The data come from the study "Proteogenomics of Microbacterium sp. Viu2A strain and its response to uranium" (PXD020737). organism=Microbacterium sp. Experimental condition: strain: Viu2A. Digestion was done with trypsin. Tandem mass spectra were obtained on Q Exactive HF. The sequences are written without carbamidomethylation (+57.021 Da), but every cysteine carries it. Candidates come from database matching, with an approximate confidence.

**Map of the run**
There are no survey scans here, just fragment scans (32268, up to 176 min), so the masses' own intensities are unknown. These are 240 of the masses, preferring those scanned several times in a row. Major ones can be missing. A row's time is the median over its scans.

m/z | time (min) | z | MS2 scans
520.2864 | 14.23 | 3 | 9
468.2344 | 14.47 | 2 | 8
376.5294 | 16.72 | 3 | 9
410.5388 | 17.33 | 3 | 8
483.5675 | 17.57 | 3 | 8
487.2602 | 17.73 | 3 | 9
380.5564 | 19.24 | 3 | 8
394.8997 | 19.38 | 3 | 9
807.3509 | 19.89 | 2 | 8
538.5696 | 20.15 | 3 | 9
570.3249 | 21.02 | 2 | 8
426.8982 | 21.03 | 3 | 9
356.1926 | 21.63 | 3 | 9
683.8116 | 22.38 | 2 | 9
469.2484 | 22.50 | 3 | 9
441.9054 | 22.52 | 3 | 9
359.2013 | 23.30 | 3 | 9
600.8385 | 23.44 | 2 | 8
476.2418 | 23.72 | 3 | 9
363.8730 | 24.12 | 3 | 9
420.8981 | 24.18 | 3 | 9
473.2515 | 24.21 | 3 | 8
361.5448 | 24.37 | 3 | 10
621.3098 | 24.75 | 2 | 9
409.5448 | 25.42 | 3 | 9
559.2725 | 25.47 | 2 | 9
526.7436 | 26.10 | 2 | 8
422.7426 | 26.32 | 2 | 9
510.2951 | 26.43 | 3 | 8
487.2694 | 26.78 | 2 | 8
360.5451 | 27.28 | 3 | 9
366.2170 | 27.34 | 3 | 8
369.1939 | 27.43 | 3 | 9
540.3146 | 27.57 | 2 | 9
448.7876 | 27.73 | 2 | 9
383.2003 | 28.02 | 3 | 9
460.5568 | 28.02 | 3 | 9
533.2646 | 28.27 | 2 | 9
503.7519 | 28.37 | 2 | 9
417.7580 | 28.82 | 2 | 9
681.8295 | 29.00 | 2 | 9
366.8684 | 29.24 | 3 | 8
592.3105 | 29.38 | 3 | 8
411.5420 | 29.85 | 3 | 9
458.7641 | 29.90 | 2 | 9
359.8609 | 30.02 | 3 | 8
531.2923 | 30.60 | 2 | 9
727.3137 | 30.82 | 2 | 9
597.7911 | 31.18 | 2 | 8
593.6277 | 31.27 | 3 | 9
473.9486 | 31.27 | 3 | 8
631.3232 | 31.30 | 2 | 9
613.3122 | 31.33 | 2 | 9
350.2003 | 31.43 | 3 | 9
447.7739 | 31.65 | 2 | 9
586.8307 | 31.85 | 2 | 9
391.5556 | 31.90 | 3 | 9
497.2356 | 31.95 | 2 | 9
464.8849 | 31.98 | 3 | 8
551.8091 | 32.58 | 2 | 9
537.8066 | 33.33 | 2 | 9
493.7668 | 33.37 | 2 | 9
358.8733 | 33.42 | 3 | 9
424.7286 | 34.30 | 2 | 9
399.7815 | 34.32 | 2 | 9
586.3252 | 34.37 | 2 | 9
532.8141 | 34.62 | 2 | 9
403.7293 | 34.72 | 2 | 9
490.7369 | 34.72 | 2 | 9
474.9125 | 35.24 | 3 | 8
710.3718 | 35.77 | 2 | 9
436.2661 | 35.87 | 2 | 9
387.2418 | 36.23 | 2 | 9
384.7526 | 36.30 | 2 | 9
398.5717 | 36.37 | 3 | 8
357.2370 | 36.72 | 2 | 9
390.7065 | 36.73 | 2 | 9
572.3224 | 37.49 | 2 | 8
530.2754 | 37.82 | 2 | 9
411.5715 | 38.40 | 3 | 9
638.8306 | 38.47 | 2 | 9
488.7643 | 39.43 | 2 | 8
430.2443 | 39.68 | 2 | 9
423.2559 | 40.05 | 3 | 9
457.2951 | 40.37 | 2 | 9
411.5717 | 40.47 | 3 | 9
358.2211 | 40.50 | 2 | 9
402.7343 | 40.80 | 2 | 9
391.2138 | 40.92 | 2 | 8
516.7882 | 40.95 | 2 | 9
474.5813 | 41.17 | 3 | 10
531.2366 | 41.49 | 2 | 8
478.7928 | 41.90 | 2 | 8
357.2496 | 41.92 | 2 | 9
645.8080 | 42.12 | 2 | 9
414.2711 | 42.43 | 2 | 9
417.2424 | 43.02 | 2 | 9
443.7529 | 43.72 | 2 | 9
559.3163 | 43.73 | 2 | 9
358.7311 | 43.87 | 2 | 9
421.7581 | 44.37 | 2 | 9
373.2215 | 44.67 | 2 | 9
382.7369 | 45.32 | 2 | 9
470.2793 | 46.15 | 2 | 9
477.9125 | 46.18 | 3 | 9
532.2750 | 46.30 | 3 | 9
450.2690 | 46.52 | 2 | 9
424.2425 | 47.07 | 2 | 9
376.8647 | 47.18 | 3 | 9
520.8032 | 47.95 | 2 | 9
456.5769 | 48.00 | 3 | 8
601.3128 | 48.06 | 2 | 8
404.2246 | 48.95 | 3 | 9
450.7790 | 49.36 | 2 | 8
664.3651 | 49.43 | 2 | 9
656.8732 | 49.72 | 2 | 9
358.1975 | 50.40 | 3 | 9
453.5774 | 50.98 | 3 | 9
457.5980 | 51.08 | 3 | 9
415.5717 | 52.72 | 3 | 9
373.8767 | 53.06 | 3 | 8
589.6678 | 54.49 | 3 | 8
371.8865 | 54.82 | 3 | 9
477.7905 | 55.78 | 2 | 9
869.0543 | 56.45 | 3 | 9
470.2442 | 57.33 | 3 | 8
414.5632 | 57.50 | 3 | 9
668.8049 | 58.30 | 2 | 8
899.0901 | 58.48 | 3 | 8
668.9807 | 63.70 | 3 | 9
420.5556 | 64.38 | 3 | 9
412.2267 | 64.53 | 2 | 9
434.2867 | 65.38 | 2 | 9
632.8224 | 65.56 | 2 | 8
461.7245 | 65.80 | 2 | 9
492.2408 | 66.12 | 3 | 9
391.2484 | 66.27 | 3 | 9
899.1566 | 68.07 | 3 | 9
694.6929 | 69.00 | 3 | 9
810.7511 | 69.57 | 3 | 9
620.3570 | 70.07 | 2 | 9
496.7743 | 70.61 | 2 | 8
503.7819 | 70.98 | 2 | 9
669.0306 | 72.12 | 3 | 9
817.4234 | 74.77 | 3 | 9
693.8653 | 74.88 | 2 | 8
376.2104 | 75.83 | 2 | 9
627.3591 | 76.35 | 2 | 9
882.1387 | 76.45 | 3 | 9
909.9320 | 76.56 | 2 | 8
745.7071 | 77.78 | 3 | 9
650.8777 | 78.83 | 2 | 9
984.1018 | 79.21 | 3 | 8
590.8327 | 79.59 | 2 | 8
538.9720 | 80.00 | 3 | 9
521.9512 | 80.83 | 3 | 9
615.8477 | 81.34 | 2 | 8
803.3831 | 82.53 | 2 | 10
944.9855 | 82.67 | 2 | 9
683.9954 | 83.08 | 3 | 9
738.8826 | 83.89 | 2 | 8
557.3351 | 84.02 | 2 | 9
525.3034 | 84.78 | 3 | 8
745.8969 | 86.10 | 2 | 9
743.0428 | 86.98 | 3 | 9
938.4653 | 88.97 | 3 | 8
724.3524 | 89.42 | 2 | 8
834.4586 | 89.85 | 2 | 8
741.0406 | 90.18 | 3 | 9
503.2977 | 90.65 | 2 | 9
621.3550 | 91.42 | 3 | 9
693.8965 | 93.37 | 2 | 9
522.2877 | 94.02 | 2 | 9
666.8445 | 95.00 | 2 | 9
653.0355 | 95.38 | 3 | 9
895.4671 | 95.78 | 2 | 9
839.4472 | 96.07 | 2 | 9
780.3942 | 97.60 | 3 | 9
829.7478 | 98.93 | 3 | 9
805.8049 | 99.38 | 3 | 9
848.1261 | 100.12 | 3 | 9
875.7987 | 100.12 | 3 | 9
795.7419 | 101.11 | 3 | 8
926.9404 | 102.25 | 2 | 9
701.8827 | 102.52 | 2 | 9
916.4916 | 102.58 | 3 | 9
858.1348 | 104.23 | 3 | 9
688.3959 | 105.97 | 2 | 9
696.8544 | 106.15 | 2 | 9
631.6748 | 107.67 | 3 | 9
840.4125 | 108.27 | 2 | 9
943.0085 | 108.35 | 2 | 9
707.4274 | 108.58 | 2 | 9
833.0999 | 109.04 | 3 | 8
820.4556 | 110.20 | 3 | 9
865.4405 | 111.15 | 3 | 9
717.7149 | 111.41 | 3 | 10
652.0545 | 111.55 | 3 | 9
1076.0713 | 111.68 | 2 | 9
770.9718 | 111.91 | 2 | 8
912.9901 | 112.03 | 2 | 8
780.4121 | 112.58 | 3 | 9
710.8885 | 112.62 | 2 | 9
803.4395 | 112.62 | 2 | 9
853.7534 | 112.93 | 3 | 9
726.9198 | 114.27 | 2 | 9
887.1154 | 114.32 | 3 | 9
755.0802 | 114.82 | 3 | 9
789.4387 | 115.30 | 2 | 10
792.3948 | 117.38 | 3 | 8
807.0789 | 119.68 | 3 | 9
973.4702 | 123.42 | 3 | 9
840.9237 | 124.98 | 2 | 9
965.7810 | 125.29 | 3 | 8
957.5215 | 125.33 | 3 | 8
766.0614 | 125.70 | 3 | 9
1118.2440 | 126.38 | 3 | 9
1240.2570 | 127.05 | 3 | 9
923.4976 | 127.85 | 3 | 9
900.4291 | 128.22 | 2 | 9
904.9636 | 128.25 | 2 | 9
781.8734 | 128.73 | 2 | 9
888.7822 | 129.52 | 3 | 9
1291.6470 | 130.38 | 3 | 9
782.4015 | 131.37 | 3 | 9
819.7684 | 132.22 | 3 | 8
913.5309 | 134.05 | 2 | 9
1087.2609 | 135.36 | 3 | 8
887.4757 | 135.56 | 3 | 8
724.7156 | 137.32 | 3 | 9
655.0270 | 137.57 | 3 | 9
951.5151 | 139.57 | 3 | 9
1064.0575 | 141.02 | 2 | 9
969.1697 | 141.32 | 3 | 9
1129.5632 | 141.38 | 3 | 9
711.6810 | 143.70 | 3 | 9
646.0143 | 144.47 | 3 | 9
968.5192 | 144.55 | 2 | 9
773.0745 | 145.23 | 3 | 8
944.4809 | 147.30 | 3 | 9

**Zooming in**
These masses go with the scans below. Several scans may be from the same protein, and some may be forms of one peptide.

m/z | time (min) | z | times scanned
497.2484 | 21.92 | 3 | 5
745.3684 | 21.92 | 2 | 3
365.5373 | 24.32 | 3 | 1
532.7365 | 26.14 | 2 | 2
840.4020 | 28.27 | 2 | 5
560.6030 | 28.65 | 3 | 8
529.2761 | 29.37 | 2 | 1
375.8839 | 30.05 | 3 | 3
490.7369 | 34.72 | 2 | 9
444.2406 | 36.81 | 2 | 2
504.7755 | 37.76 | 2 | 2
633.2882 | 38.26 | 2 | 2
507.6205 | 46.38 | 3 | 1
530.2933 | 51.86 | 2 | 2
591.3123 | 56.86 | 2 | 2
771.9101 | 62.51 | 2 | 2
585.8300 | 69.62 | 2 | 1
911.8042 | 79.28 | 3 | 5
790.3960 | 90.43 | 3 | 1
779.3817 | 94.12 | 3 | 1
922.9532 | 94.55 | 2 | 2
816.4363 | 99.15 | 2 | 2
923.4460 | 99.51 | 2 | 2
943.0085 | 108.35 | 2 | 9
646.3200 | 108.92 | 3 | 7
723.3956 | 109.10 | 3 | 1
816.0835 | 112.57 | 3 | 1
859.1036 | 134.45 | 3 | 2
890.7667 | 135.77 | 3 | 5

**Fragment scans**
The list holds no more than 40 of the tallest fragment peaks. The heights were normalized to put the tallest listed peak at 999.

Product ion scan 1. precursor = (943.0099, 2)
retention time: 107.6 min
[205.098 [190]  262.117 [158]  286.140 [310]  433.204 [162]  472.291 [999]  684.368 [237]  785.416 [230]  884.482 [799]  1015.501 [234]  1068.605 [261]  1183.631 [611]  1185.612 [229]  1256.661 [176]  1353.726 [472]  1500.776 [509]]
Peptide: VGEVFGIDAIVTPDPVTR, 99%
Source protein: ABC transporter (MLI01_24840, A0A4Y4B9W0, Microbacterium maritypicum)
Interpreted peaks: 205.098 (int(FG)) | 286.140 (b_3) | 472.291 (y_4) | 684.368 (y_6) | 785.416 (y_7) | 884.482 (y_8) | 1068.605 (y_10) | 1183.631 (y_11) | 1353.726 (y_13)

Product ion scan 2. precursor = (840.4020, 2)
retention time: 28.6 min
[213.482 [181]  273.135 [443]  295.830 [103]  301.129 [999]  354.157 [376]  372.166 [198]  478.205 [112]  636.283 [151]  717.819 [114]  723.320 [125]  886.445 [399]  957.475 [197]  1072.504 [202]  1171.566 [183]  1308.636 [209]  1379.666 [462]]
Peptide: HYAHVDAPGHADYVK, 99%
Source protein: Elongation factor Tu (tuf, A0ACD4B3X4, Microbacterium maritypicum)
Interpreted peaks: 273.135 (a_2) | 301.129 (b_2) | 354.157 (b_3-H2O) | 372.166 (b_3) | 478.205 (int(PGHAD)) | 636.283 (b_12^2) | 717.819 (b_13^2) | 723.320 (b_6) | 886.445 (y_8) | 957.475 (y_9) | 1072.504 (y_10) | 1171.566 (y_11) | 1308.636 (y_12) | 1379.666 (y_13)

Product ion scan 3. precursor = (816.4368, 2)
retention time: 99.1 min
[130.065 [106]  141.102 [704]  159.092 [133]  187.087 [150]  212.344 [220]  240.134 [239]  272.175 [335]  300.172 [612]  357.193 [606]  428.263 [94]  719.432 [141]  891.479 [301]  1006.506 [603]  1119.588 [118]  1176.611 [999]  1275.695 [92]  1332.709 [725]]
Peptide: LWGVGIDGDISTASLK, 90%
Source protein: 2-isopropylmalate synthase (leuA, A0AAJ5VDW3, Microbacterium maritypicum)
Interpreted peaks: 159.092 (imm W) | 272.175 (a_2) | 300.172 (b_2) | 357.193 (b_3) | 719.432 (y_7) | 891.479 (y_9) | 1006.506 (y_10) | 1119.588 (y_11) | 1176.611 (y_12) | 1275.695 (y_13) | 1332.709 (y_14)

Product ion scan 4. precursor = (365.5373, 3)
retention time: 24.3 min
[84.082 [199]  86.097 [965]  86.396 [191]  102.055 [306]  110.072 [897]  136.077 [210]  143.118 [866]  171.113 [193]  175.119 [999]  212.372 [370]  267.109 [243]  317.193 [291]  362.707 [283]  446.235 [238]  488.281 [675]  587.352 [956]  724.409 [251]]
Peptide: VAAEHVEIAR, 99%
Source protein: GntR family transcriptional regulator (F6W70_11030, A0AAD3ZXJ8, Microbacterium maritypicum)
Interpreted peaks: 86.097 (imm L/I) | 102.055 (imm E) | 110.072 (imm H) | 143.118 (a_2) | 171.113 (b_2) | 175.119 (y_1) | 267.109 (int(EH)) | 362.707 (y_6^2) | 488.281 (y_4) | 587.352 (y_5) | 724.409 (y_6)

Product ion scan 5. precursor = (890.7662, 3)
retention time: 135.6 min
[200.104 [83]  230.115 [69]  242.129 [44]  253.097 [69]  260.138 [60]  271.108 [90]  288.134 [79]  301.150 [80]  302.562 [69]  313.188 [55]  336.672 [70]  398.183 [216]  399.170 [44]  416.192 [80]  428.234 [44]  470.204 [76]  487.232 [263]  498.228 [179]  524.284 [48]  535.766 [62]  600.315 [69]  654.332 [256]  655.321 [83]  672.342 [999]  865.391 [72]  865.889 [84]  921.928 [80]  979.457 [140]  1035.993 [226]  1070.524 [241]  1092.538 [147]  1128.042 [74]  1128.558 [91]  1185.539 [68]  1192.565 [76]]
Peptide: WTQAILDLMQAVDDSVPDPERDR, 90%
Source protein: Elongation factor Tu (tuf, A0ACD4B3X4, Microbacterium maritypicum)
Interpreted peaks: 200.104 (int(QA)) | 230.115 (int(TQ)) | 260.138 (a_2) | 288.134 (b_2) | 301.150 (int(TQA)) | 313.188 (int(QAI)) | 336.672 (y_5^2) | 398.183 (b_3-H2O) | 399.170 (b_3-NH3) | 416.192 (b_3) | 428.234 (y_3-H2O) | 470.204 (b_4-NH3) | 487.232 (b_4) | 498.228 (int(DPER)) | 535.766 (y_9^2) | 600.315 (b_5) | 654.332 (y_5-H2O) | 655.321 (y_5-NH3) | 672.342 (y_5) | 865.391 (y_15^2) | 865.889 (y_15^2 isotope) | 921.928 (y_16^2) | 979.457 (y_17^2) | 1035.993 (y_18^2) | 1070.524 (y_9) | 1092.538 (y_19^2) | 1128.042 (y_20^2) | 1185.539 (y_10)

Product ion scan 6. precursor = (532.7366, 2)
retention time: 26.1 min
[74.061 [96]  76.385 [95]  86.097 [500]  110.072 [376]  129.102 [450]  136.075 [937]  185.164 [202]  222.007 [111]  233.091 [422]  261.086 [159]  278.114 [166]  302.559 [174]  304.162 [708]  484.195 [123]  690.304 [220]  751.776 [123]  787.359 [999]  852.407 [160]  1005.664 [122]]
Peptide: YNPGDVDER, 90%
Source protein: Polyphosphate kinase 2 family protein (NMQ05_14785, A0ACD4B4C7, Microbacterium maritypicum)
Interpreted peaks: 136.075 (imm Y) | 261.086 (b_2-NH3) | 278.114 (b_2) | 304.162 (y_2) | 690.304 (y_6) | 787.359 (y_7)

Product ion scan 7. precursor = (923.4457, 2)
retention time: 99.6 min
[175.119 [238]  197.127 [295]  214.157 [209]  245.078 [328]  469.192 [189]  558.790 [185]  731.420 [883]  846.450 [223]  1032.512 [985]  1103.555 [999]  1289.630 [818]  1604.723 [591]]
Peptide: QLDEAWAGEN(+0.98)CGLLLR, 90%
Source protein: Elongation factor Tu (tuf, A0ACD4B3X4, Microbacterium maritypicum)
Interpreted peaks: 175.119 (y_1) | 214.157 (a_2) | 245.078 (int(DE)) | 469.192 (b_4-NH3) | 731.420 (y_6) | 846.450 (y_7) | 1032.512 (y_9) | 1103.555 (y_10) | 1289.630 (y_11) | 1604.723 (y_14)

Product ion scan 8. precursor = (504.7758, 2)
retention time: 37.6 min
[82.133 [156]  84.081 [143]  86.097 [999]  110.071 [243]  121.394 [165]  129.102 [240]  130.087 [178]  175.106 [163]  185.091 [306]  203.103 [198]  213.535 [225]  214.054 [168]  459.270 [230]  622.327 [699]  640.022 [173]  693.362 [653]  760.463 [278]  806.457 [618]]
Peptide: TTLAYGVQR, 99%
Source protein: ABC transporter ATP-binding protein (NMQ05_01790, A0ACD4B7H5, Microbacterium maritypicum)
Interpreted peaks: 86.097 (imm L/I) | 175.106 (a_2) | 185.091 (b_2-H2O) | 203.103 (b_2) | 459.270 (y_4) | 622.327 (y_5) | 693.362 (y_6) | 806.457 (y_7)

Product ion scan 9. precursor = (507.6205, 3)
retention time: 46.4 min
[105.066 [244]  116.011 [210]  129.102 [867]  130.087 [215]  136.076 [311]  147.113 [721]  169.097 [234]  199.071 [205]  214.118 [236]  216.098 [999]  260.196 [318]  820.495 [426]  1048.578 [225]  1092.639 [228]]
Peptide: VNSQSGKGGVAYLLK, 90%
Source protein: 2-isopropylmalate synthase (leuA, A0AAJ5VDW3, Microbacterium maritypicum)
Interpreted peaks: 129.102 (y_1-H2O) | 130.087 (y_1-NH3) | 136.076 (imm Y) | 147.113 (y_1) | 214.118 (b_2) | 216.098 (int(SQ)) | 260.196 (y_2) | 820.495 (y_8) | 1092.639 (y_11)

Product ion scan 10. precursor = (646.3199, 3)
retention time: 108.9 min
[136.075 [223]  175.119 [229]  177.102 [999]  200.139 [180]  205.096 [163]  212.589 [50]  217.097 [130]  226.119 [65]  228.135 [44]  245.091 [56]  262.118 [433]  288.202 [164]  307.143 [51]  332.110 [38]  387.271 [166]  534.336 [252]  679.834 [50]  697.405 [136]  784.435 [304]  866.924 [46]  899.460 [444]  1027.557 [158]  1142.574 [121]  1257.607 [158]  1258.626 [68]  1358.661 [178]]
Peptide: GFFNLTDDKDSYFVLR, 99%
Source protein: Uncharacterized protein (F6W70_09220, A0A4Y4B7N7, Microbacterium maritypicum)
Interpreted peaks: 136.075 (imm Y) | 175.119 (y_1) | 177.102 (a_2) | 200.139 (int(NL-CO)) | 205.096 (b_2) | 228.135 (int(NL)) | 262.118 (int(FN)) | 288.202 (y_2) | 332.110 (int(TDD)) | 387.271 (y_3) | 534.336 (y_4) | 679.834 (y_11^2) | 697.405 (y_5) | 784.435 (y_6) | 866.924 (y_14^2) | 899.460 (y_7) | 1027.557 (y_8) | 1142.574 (y_9) | 1257.607 (y_10) | 1358.661 (y_11)

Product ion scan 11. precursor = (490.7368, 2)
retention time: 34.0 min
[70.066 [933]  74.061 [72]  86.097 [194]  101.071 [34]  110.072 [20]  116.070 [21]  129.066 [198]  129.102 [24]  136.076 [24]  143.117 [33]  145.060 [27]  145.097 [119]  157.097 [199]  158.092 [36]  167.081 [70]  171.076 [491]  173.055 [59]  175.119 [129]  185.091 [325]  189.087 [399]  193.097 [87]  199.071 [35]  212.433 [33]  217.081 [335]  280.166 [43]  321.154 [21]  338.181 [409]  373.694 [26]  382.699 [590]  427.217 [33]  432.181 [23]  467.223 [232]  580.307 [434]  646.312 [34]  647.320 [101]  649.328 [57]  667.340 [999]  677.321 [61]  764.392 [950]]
Peptide: TDPSIEYR, 99%
Source protein: Uncharacterized protein (F6W70_09220, A0A4Y4B7N7, Microbacterium maritypicum)
Interpreted peaks: 70.066 (imm P) | 74.061 (a_1) | 86.097 (imm L/I) | 136.076 (imm Y) | 157.097 (int(PS-CO)) | 158.092 (y_1-NH3) | 167.081 (int(PS-H2O)) | 175.119 (y_1) | 185.091 (int(PS)) | 189.087 (a_2) | 199.071 (b_2-H2O) | 217.081 (b_2) | 321.154 (y_2-NH3) | 338.181 (y_2) | 373.694 (y_6-H2O^2) | 382.699 (y_6^2) | 427.217 (int(PSIE)) | 467.223 (y_3) | 580.307 (y_4) | 649.328 (y_5-H2O) | 667.340 (y_5) | 764.392 (y_6)

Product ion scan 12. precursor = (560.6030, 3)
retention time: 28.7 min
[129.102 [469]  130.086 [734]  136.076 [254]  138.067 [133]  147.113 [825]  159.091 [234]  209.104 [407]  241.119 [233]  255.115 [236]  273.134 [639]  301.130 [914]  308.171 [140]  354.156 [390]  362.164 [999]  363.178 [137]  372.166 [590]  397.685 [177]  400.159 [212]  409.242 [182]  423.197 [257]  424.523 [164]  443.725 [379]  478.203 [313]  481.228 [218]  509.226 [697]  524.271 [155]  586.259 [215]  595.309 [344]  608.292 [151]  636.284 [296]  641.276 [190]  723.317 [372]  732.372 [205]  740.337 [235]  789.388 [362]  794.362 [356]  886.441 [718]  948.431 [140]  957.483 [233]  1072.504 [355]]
The same neutral mass as scan 2, in a different charge state and at about the same time. Shared peaks include that scan's b_2, b_3, b_6, b_12^2, y_8, y_9 and y_10.
Peptide: HYAHVDAPGHADYVK, 99%
Source protein: Elongation factor Tu (tuf, A0ACD4B3X4, Microbacterium maritypicum)
Interpreted peaks: 129.102 (y_1-H2O) | 130.086 (y_1-NH3) | 136.076 (imm Y) | 147.113 (y_1) | 209.104 (int(AH)) | 255.115 (b_4^2) | 273.134 (a_2) | 301.130 (b_2) | 308.171 (int(AHV)) | 354.156 (b_3-H2O) | 362.164 (b_6^2) | 363.178 (int(APGH)) | 372.166 (b_3) | 397.685 (b_7^2) | 409.242 (y_3) | 423.197 (int(AHVD)) | 443.725 (y_8^2) | 478.203 (int(PGHAD)) | 481.228 (a_4) | 509.226 (b_4) | 524.271 (y_4) | 595.309 (y_5) | 608.292 (b_5) | 636.284 (b_12^2) | 723.317 (b_6) | 732.372 (y_6) | 789.388 (y_7) | 794.362 (b_7) | 886.441 (y_8) | 948.431 (b_9) | 957.483 (y_9) | 1072.504 (y_10)

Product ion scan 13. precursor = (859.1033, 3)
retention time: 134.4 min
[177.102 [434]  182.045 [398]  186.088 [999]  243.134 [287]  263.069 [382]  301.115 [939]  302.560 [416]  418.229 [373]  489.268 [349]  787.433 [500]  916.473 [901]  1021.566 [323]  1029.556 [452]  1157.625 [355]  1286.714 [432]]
Peptide: ANDM(+15.99)SSQLLEAIEKLEAEVAAAQK, 90%
Source protein: DNA repair ATPase (MLI01_19190, A0A4Y4B9R2, Microbacterium maritypicum)
Interpreted peaks: 186.088 (b_2) | 243.134 (int(LE)) | 263.069 (int(DM(+15.99))) | 301.115 (b_3) | 787.433 (y_8) | 916.473 (y_9) | 1029.556 (y_10)

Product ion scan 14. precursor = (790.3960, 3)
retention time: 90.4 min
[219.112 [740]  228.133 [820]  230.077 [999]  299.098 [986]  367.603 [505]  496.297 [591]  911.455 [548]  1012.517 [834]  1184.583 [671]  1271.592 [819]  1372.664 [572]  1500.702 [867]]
Peptide: NDSVLNILGATSGDTGSAAEHALR, 90%
Source protein: Threonine synthase (thrC, A0A4Y4B651, Microbacterium maritypicum)
Interpreted peaks: 228.133 (int(LN)) | 230.077 (b_2) | 299.098 (b_3-H2O) | 496.297 (y_4) | 911.455 (y_9) | 1012.517 (y_10) | 1184.583 (y_12) | 1271.592 (y_13) | 1372.664 (y_14) | 1500.702 (y_16)

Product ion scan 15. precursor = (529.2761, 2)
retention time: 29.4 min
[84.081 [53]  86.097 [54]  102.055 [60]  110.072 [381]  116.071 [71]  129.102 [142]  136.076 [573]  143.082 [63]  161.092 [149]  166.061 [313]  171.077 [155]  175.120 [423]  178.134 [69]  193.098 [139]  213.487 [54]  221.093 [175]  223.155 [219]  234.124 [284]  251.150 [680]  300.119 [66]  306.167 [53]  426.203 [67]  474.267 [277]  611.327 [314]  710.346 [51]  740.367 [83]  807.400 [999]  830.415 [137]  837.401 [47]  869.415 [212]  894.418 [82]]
Peptide: LHPTAFTDR, 90%
Source protein: NAD kinase (NMQ05_06775, A0ACD4B9Y3, Microbacterium maritypicum)
Interpreted peaks: 86.097 (imm L/I) | 110.072 (imm H) | 175.120 (y_1) | 223.155 (a_2) | 251.150 (b_2) | 710.346 (y_6) | 807.400 (y_7)

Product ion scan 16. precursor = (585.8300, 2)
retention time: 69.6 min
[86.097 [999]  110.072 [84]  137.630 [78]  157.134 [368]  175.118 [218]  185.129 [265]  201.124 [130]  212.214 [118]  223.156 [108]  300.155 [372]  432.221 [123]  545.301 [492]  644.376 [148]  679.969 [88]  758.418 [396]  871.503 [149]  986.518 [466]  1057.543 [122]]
Peptide: LADLNVLQER, 99%
Source protein: Polyphosphate kinase 2 family protein (NMQ05_14785, A0ACD4B4C7, Microbacterium maritypicum)
Interpreted peaks: 86.097 (imm L/I) | 157.134 (a_2) | 175.118 (y_1) | 185.129 (b_2) | 300.155 (b_3) | 432.221 (y_3) | 545.301 (y_4) | 644.376 (y_5) | 758.418 (y_6) | 871.503 (y_7) | 986.518 (y_8) | 1057.543 (y_9)

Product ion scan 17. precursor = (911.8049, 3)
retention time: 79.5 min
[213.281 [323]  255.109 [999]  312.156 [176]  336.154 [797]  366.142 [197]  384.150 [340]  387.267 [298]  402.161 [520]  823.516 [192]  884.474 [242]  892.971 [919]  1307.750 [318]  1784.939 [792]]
Peptide: NGTEVTAYIPGEGHNLQEHSLVLVR, 60%
Source protein: Small ribosomal subunit protein uS12 (rpsL, A0A147F007, Microbacterium testaceum), if the peptide is right
Interpreted peaks: 255.109 (b_3-H2O) | 336.154 (int(TAY)) | 384.150 (b_4-H2O) | 387.267 (y_3) | 402.161 (b_4) | 823.516 (y_7) | 892.971 (y_16^2) | 1307.750 (y_11) | 1784.939 (y_16)

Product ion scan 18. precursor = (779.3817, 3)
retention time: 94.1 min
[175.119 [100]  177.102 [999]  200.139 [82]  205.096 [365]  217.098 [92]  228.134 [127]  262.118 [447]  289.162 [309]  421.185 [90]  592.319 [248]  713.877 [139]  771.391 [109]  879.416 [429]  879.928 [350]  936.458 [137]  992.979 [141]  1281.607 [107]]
Compared with scan 10, this peptide measures about 399.19 Da heavier. The peaks in common include scan 10's b_2 and y_1. Shifted by that mass, divided by the ion's charge: scan 10's y_11^2 to 879.416 (y_14^2 here).
Peptide: GFFNLTDDKDSYFVLRENR, 90%
Source protein: Uncharacterized protein (F6W70_09220, A0A4Y4B7N7, Microbacterium maritypicum)
Interpreted peaks: 175.119 (y_1) | 177.102 (a_2) | 200.139 (int(NL-CO)) | 205.096 (b_2) | 228.134 (int(NL)) | 262.118 (int(FN)) | 289.162 (y_2) | 592.319 (y_9^2) | 713.877 (y_11^2) | 771.391 (y_12^2) | 879.416 (y_14^2) | 992.979 (y_16^2) | 1281.607 (y_10-NH3)

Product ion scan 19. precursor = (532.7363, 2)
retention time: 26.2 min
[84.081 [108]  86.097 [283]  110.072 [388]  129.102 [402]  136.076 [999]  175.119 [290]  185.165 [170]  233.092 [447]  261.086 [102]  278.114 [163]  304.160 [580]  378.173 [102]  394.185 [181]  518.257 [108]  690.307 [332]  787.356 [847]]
The same precursor as scan 6 and at about the same time. The peaks in common include that scan's b_2, y_2, y_6 and y_7.
Peptide: YNPGDVDER, 99%
Source protein: Polyphosphate kinase 2 family protein (NMQ05_14785, A0ACD4B4C7, Microbacterium maritypicum)
Interpreted peaks: 136.076 (imm Y) | 175.119 (y_1) | 261.086 (b_2-NH3) | 278.114 (b_2) | 304.160 (y_2) | 394.185 (y_7^2) | 518.257 (y_4) | 690.307 (y_6) | 787.356 (y_7)

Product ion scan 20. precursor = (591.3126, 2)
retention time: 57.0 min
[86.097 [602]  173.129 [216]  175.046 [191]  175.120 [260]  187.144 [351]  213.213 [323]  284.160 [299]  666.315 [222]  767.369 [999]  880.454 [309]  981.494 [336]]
Peptide: LSTLTNTFER, 99%
Source protein: Peptidyl-dipeptidase Dcp (dcp, A0A4Y4B8A6, Microbacterium maritypicum)
Interpreted peaks: 86.097 (imm L/I) | 173.129 (a_2) | 175.120 (y_1) | 284.160 (b_3-H2O) | 666.315 (y_5) | 767.369 (y_6) | 880.454 (y_7) | 981.494 (y_8)

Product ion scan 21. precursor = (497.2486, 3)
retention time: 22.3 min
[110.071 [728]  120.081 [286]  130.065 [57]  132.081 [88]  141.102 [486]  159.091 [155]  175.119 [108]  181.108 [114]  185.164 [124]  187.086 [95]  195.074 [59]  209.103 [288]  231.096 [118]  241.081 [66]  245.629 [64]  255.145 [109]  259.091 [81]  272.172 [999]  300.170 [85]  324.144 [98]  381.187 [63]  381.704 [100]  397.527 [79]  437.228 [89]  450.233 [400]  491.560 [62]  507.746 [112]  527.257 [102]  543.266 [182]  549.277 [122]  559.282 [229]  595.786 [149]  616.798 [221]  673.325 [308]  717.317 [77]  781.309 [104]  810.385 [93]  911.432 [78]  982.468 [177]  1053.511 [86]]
Peptide: LWHAATHNGTEPR, 99%
Source protein: Uncharacterized protein (F6W70_09220, A0A4Y4B7N7, Microbacterium maritypicum)
Interpreted peaks: 110.071 (imm H) | 159.091 (imm W) | 175.119 (y_1) | 181.108 (int(HA-CO)) | 209.103 (int(HA)) | 231.096 (int(TE)) | 245.629 (b_4-H2O^2) | 255.145 (y_2-NH3) | 272.172 (y_2) | 300.170 (b_2) | 324.144 (int(WH)) | 381.187 (int(HAAT)) | 397.527 (y_11^3) | 437.228 (b_3) | 527.257 (y_10^2) | 559.282 (y_5) | 595.786 (y_11^2) | 673.325 (y_6) | 810.385 (y_7) | 911.432 (y_8) | 982.468 (y_9) | 1053.511 (y_10)

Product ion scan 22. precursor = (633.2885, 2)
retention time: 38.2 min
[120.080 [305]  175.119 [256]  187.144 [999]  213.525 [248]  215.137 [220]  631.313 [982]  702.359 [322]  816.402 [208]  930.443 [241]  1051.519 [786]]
Peptide: MGFNNAGADAAAR, 90%
Source protein: Dihydroorotate dehydrogenase (quinone) (pyrD, A0AAD3X5C2, Microbacterium maritypicum)
Interpreted peaks: 120.080 (imm F) | 175.119 (y_1) | 631.313 (y_7) | 702.359 (y_8) | 816.402 (y_9) | 930.443 (y_10)

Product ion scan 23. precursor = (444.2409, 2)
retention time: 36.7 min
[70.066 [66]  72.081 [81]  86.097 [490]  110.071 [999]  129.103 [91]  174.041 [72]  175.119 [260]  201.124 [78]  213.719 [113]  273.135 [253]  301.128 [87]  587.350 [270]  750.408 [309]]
Peptide: HYEGLLR, 95%
Source protein: Protein translocase subunit SecY (secY, A0A4Y3QFW6, Microbacterium testaceum)
Interpreted peaks: 86.097 (imm L/I) | 110.071 (imm H) | 175.119 (y_1) | 273.135 (a_2) | 301.128 (b_2) | 587.350 (y_5) | 750.408 (y_6)

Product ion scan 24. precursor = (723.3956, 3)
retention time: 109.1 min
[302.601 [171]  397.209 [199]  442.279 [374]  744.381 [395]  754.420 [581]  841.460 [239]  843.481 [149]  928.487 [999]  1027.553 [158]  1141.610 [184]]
Peptide: LAPLADYLAVNVSSPNTPGLR, 90%
Source protein: Dihydroorotate dehydrogenase (quinone) (pyrD, A0AAD3X5C2, Microbacterium maritypicum)
Interpreted peaks: 397.209 (int(PLAD)) | 442.279 (y_4) | 744.381 (b_7) | 754.420 (y_7) | 841.460 (y_8) | 928.487 (y_9) | 1027.553 (y_10) | 1141.610 (b_11)

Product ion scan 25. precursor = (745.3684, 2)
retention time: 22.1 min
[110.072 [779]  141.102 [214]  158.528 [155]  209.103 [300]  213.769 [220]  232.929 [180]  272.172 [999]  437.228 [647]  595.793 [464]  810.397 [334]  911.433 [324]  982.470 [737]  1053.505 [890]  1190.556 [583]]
Same neutral mass as scan 21, in a different charge state and at about the same time. Shared peaks include scan 21's b_3, y_2, y_7, y_8, y_9, y_10 and y_11^2.
Peptide: LWHAATHNGTEPR, 99%
Source protein: Uncharacterized protein (F6W70_09220, A0A4Y4B7N7, Microbacterium maritypicum)
Interpreted peaks: 110.072 (imm H) | 209.103 (int(HA)) | 272.172 (y_2) | 437.228 (b_3) | 595.793 (y_11^2) | 810.397 (y_7) | 911.433 (y_8) | 982.470 (y_9) | 1053.505 (y_10) | 1190.556 (y_11)

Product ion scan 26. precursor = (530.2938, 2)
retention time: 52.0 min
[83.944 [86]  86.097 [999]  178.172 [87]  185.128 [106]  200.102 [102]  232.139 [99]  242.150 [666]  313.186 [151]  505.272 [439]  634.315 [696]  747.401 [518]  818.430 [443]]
Peptide: GALALESVSGR, 99%
Source protein: NRDE family protein (NMQ05_16665, A0ACD4B5Q3, Microbacterium maritypicum)
Interpreted peaks: 86.097 (imm L/I) | 185.128 (int(AL)) | 232.139 (y_2) | 242.150 (b_3) | 313.186 (b_4) | 505.272 (y_5) | 634.315 (y_6) | 747.401 (y_7) | 818.430 (y_8)

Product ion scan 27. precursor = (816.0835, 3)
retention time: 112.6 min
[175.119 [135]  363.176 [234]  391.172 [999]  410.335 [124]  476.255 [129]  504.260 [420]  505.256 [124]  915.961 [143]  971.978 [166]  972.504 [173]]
Peptide: (-17.03)-QAAHLIEEATDAAAVGDLAGLRDR, 60%
Source protein: DNA repair ATPase (MLI01_19190, A0A4Y4B9R2, Microbacterium maritypicum), if the peptide is right
Interpreted peaks: 175.119 (y_1) | 363.176 (a_4) | 391.172 (b_4) | 504.260 (b_5) | 915.961 (b_19^2) | 971.978 (y_19^2) | 972.504 (y_9)

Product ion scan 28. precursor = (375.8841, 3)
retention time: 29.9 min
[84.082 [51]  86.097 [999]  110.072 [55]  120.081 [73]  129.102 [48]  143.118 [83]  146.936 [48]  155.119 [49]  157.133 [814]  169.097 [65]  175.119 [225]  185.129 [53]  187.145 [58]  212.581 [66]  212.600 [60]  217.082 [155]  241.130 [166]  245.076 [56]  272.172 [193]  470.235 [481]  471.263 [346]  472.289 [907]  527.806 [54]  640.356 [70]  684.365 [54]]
Peptide: AITRPDPSLR, 99%
Source protein: Dihydroorotate dehydrogenase (quinone) (pyrD, A0AAD3X5C2, Microbacterium maritypicum)
Interpreted peaks: 86.097 (imm L/I) | 157.133 (a_2) | 175.119 (y_1) | 185.129 (b_2) | 470.235 (int(TRPD)) | 471.263 (y_8^2) | 472.289 (y_4) | 527.806 (y_9^2) | 684.365 (y_6)

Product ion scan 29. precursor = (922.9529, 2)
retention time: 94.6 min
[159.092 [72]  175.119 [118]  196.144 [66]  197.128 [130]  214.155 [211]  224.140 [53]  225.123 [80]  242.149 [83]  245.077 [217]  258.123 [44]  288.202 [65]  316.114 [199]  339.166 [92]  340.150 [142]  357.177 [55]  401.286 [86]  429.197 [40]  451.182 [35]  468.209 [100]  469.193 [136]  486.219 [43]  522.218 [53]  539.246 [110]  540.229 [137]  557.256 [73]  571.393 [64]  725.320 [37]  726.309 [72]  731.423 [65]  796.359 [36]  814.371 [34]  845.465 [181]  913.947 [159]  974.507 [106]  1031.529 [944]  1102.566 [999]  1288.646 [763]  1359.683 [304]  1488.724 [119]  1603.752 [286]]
Against scan 7, the neutral mass is about 0.99 Da lighter. Recurring here: scan 7's y_1 and y_6. Shifted by that mass: scan 7's y_7 to 845.465, y_9 to 1031.529, y_10 to 1102.566, y_11 to 1288.646, y_14 to 1603.752.
Peptide: QLDEAWAGENCGLLLR, 99%
Source protein: Elongation factor Tu (tuf, A0ACD4B3X4, Microbacterium maritypicum)
Interpreted peaks: 159.092 (imm W) | 175.119 (y_1) | 214.155 (a_2) | 224.140 (b_2-H2O) | 225.123 (b_2-NH3) | 242.149 (b_2) | 245.077 (int(DE)) | 258.123 (int(AW)) | 288.202 (y_2) | 316.114 (int(DEA)) | 339.166 (b_3-H2O) | 340.150 (b_3-NH3) | 357.177 (b_3) | 401.286 (y_3) | 429.197 (int(LDEA)) | 468.209 (b_4-H2O) | 469.193 (b_4-NH3) | 486.219 (b_4) | 539.246 (b_5-H2O) | 540.229 (b_5-NH3) | 557.256 (b_5) | 571.393 (y_5) | 725.320 (b_6-H2O) | 726.309 (b_6-NH3) | 731.423 (y_6) | 796.359 (b_7-H2O) | 814.371 (b_7) | 845.465 (y_7) | 913.947 (precursor-H2O^2) | 974.507 (y_8) | 1031.529 (y_9) | 1102.566 (y_10) | 1288.646 (y_11) | 1359.683 (y_12) | 1488.724 (y_13) | 1603.752 (y_14)

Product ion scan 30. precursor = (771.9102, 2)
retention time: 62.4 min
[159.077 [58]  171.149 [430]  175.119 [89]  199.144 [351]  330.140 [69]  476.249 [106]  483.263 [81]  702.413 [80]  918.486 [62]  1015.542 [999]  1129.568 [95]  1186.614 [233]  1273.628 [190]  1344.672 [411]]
Peptide: VVASGNPSELITAER, 99%
Source protein: ABC transporter (MLI01_24840, A0A4Y4B9W0, Microbacterium maritypicum)
Interpreted peaks: 159.077 (int(AS)) | 171.149 (a_2) | 175.119 (y_1) | 199.144 (b_2) | 330.140 (int(ASGN)) | 476.249 (y_4) | 702.413 (y_6) | 918.486 (y_8) | 1015.542 (y_9) | 1129.568 (y_10) | 1186.614 (y_11) | 1273.628 (y_12) | 1344.672 (y_13)

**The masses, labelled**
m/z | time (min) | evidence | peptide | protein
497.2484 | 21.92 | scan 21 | LWHAATHNGTEPR | Uncharacterized protein (A0A4Y4B7N7)
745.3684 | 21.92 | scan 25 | LWHAATHNGTEPR | Uncharacterized protein (A0A4Y4B7N7)
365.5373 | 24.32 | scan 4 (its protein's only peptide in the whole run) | VAAEHVEIAR | GntR family transcriptional regulator (A0AAD3ZXJ8) (rests on one peptide)
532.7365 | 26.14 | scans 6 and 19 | YNPGDVDER | Polyphosphate kinase 2 family protein (A0ACD4B4C7)
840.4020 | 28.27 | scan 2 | HYAHVDAPGHADYVK | tuf
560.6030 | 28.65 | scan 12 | HYAHVDAPGHADYVK | tuf
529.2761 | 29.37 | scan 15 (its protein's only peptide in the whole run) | LHPTAFTDR | NAD kinase (A0ACD4B9Y3) (rests on one peptide)
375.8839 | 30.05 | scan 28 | AITRPDPSLR | pyrD
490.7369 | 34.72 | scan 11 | TDPSIEYR | Uncharacterized protein (A0A4Y4B7N7)
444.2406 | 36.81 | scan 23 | HYEGLLR | secY
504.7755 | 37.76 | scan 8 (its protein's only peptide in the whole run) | TTLAYGVQR | ABC transporter ATP-binding protein (A0ACD4B7H5) (rests on one peptide)
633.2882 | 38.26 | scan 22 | MGFNNAGADAAAR | pyrD
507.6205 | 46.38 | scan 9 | VNSQSGKGGVAYLLK | leuA
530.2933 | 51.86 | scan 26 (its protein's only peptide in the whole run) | GALALESVSGR | NRDE family protein (A0ACD4B5Q3) (rests on one peptide)
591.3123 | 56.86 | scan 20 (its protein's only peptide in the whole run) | LSTLTNTFER | dcp (rests on one peptide)
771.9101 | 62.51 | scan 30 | VVASGNPSELITAER | ABC transporter (A0A4Y4B9W0)
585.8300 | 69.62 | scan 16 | LADLNVLQER | Polyphosphate kinase 2 family protein (A0ACD4B4C7)
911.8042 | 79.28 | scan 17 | NGTEVTAYIPGEGHNLQEHSLVLVR (uncertain) | rpsL, if the peptide is right
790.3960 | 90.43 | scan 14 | NDSVLNILGATSGDTGSAAEHALR | thrC
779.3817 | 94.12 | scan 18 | GFFNLTDDKDSYFVLRENR | Uncharacterized protein (A0A4Y4B7N7)
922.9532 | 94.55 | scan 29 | QLDEAWAGENCGLLLR | tuf
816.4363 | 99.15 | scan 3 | LWGVGIDGDISTASLK | leuA
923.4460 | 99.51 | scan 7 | QLDEAWAGEN(+0.98)CGLLLR | tuf
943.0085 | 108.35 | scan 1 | VGEVFGIDAIVTPDPVTR | ABC transporter (A0A4Y4B9W0)
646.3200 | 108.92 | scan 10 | GFFNLTDDKDSYFVLR | Uncharacterized protein (A0A4Y4B7N7)
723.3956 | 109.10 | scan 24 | LAPLADYLAVNVSSPNTPGLR | pyrD
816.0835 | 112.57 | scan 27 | (-17.03)-QAAHLIEEATDAAAVGDLAGLRDR (uncertain) | DNA repair ATPase (A0A4Y4B9R2), if the peptide is right
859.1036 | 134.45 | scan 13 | ANDM(+15.99)SSQLLEAIEKLEAEVAAAQK | DNA repair ATPase (A0A4Y4B9R2)
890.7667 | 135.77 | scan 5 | WTQAILDLMQAVDDSVPDPERDR | tuf

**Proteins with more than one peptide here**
- Scans 1 and 30: 2 peptides of ABC transporter (MLI01_24840, A0A4Y4B9W0, Microbacterium maritypicum). These scans cover residues 221-253 of its 260 residues.
- Scans 2, 5, 7, 12 and 29: 3 peptides of Elongation factor Tu (tuf, A0ACD4B3X4, Microbacterium maritypicum). These scans cover residues 79-93, 187-209 and 267-282 of its 396 residues.
- Scans 3 and 9: 2 peptides of 2-isopropylmalate synthase (leuA, A0AAJ5VDW3, Microbacterium maritypicum). These scans cover residues 396-410 and 549-564 of its 584 residues.
- Scans 6, 16 and 19: 2 peptides of Polyphosphate kinase 2 family protein (NMQ05_14785, A0ACD4B4C7, Microbacterium maritypicum). These scans cover residues 44-53 and 201-209 of its 280 residues.
- Scans 10, 11, 18, 21 and 25: 4 peptides of Uncharacterized protein (F6W70_09220, A0A4Y4B7N7, Microbacterium maritypicum). These scans cover residues 135-161 and 177-189 of its 257 residues.
- Scans 22, 24 and 28: 3 peptides of Dihydroorotate dehydrogenase (quinone) (pyrD, A0AAD3X5C2, Microbacterium maritypicum). These scans cover residues 40-49, 116-128 and 168-188 of its 345 residues.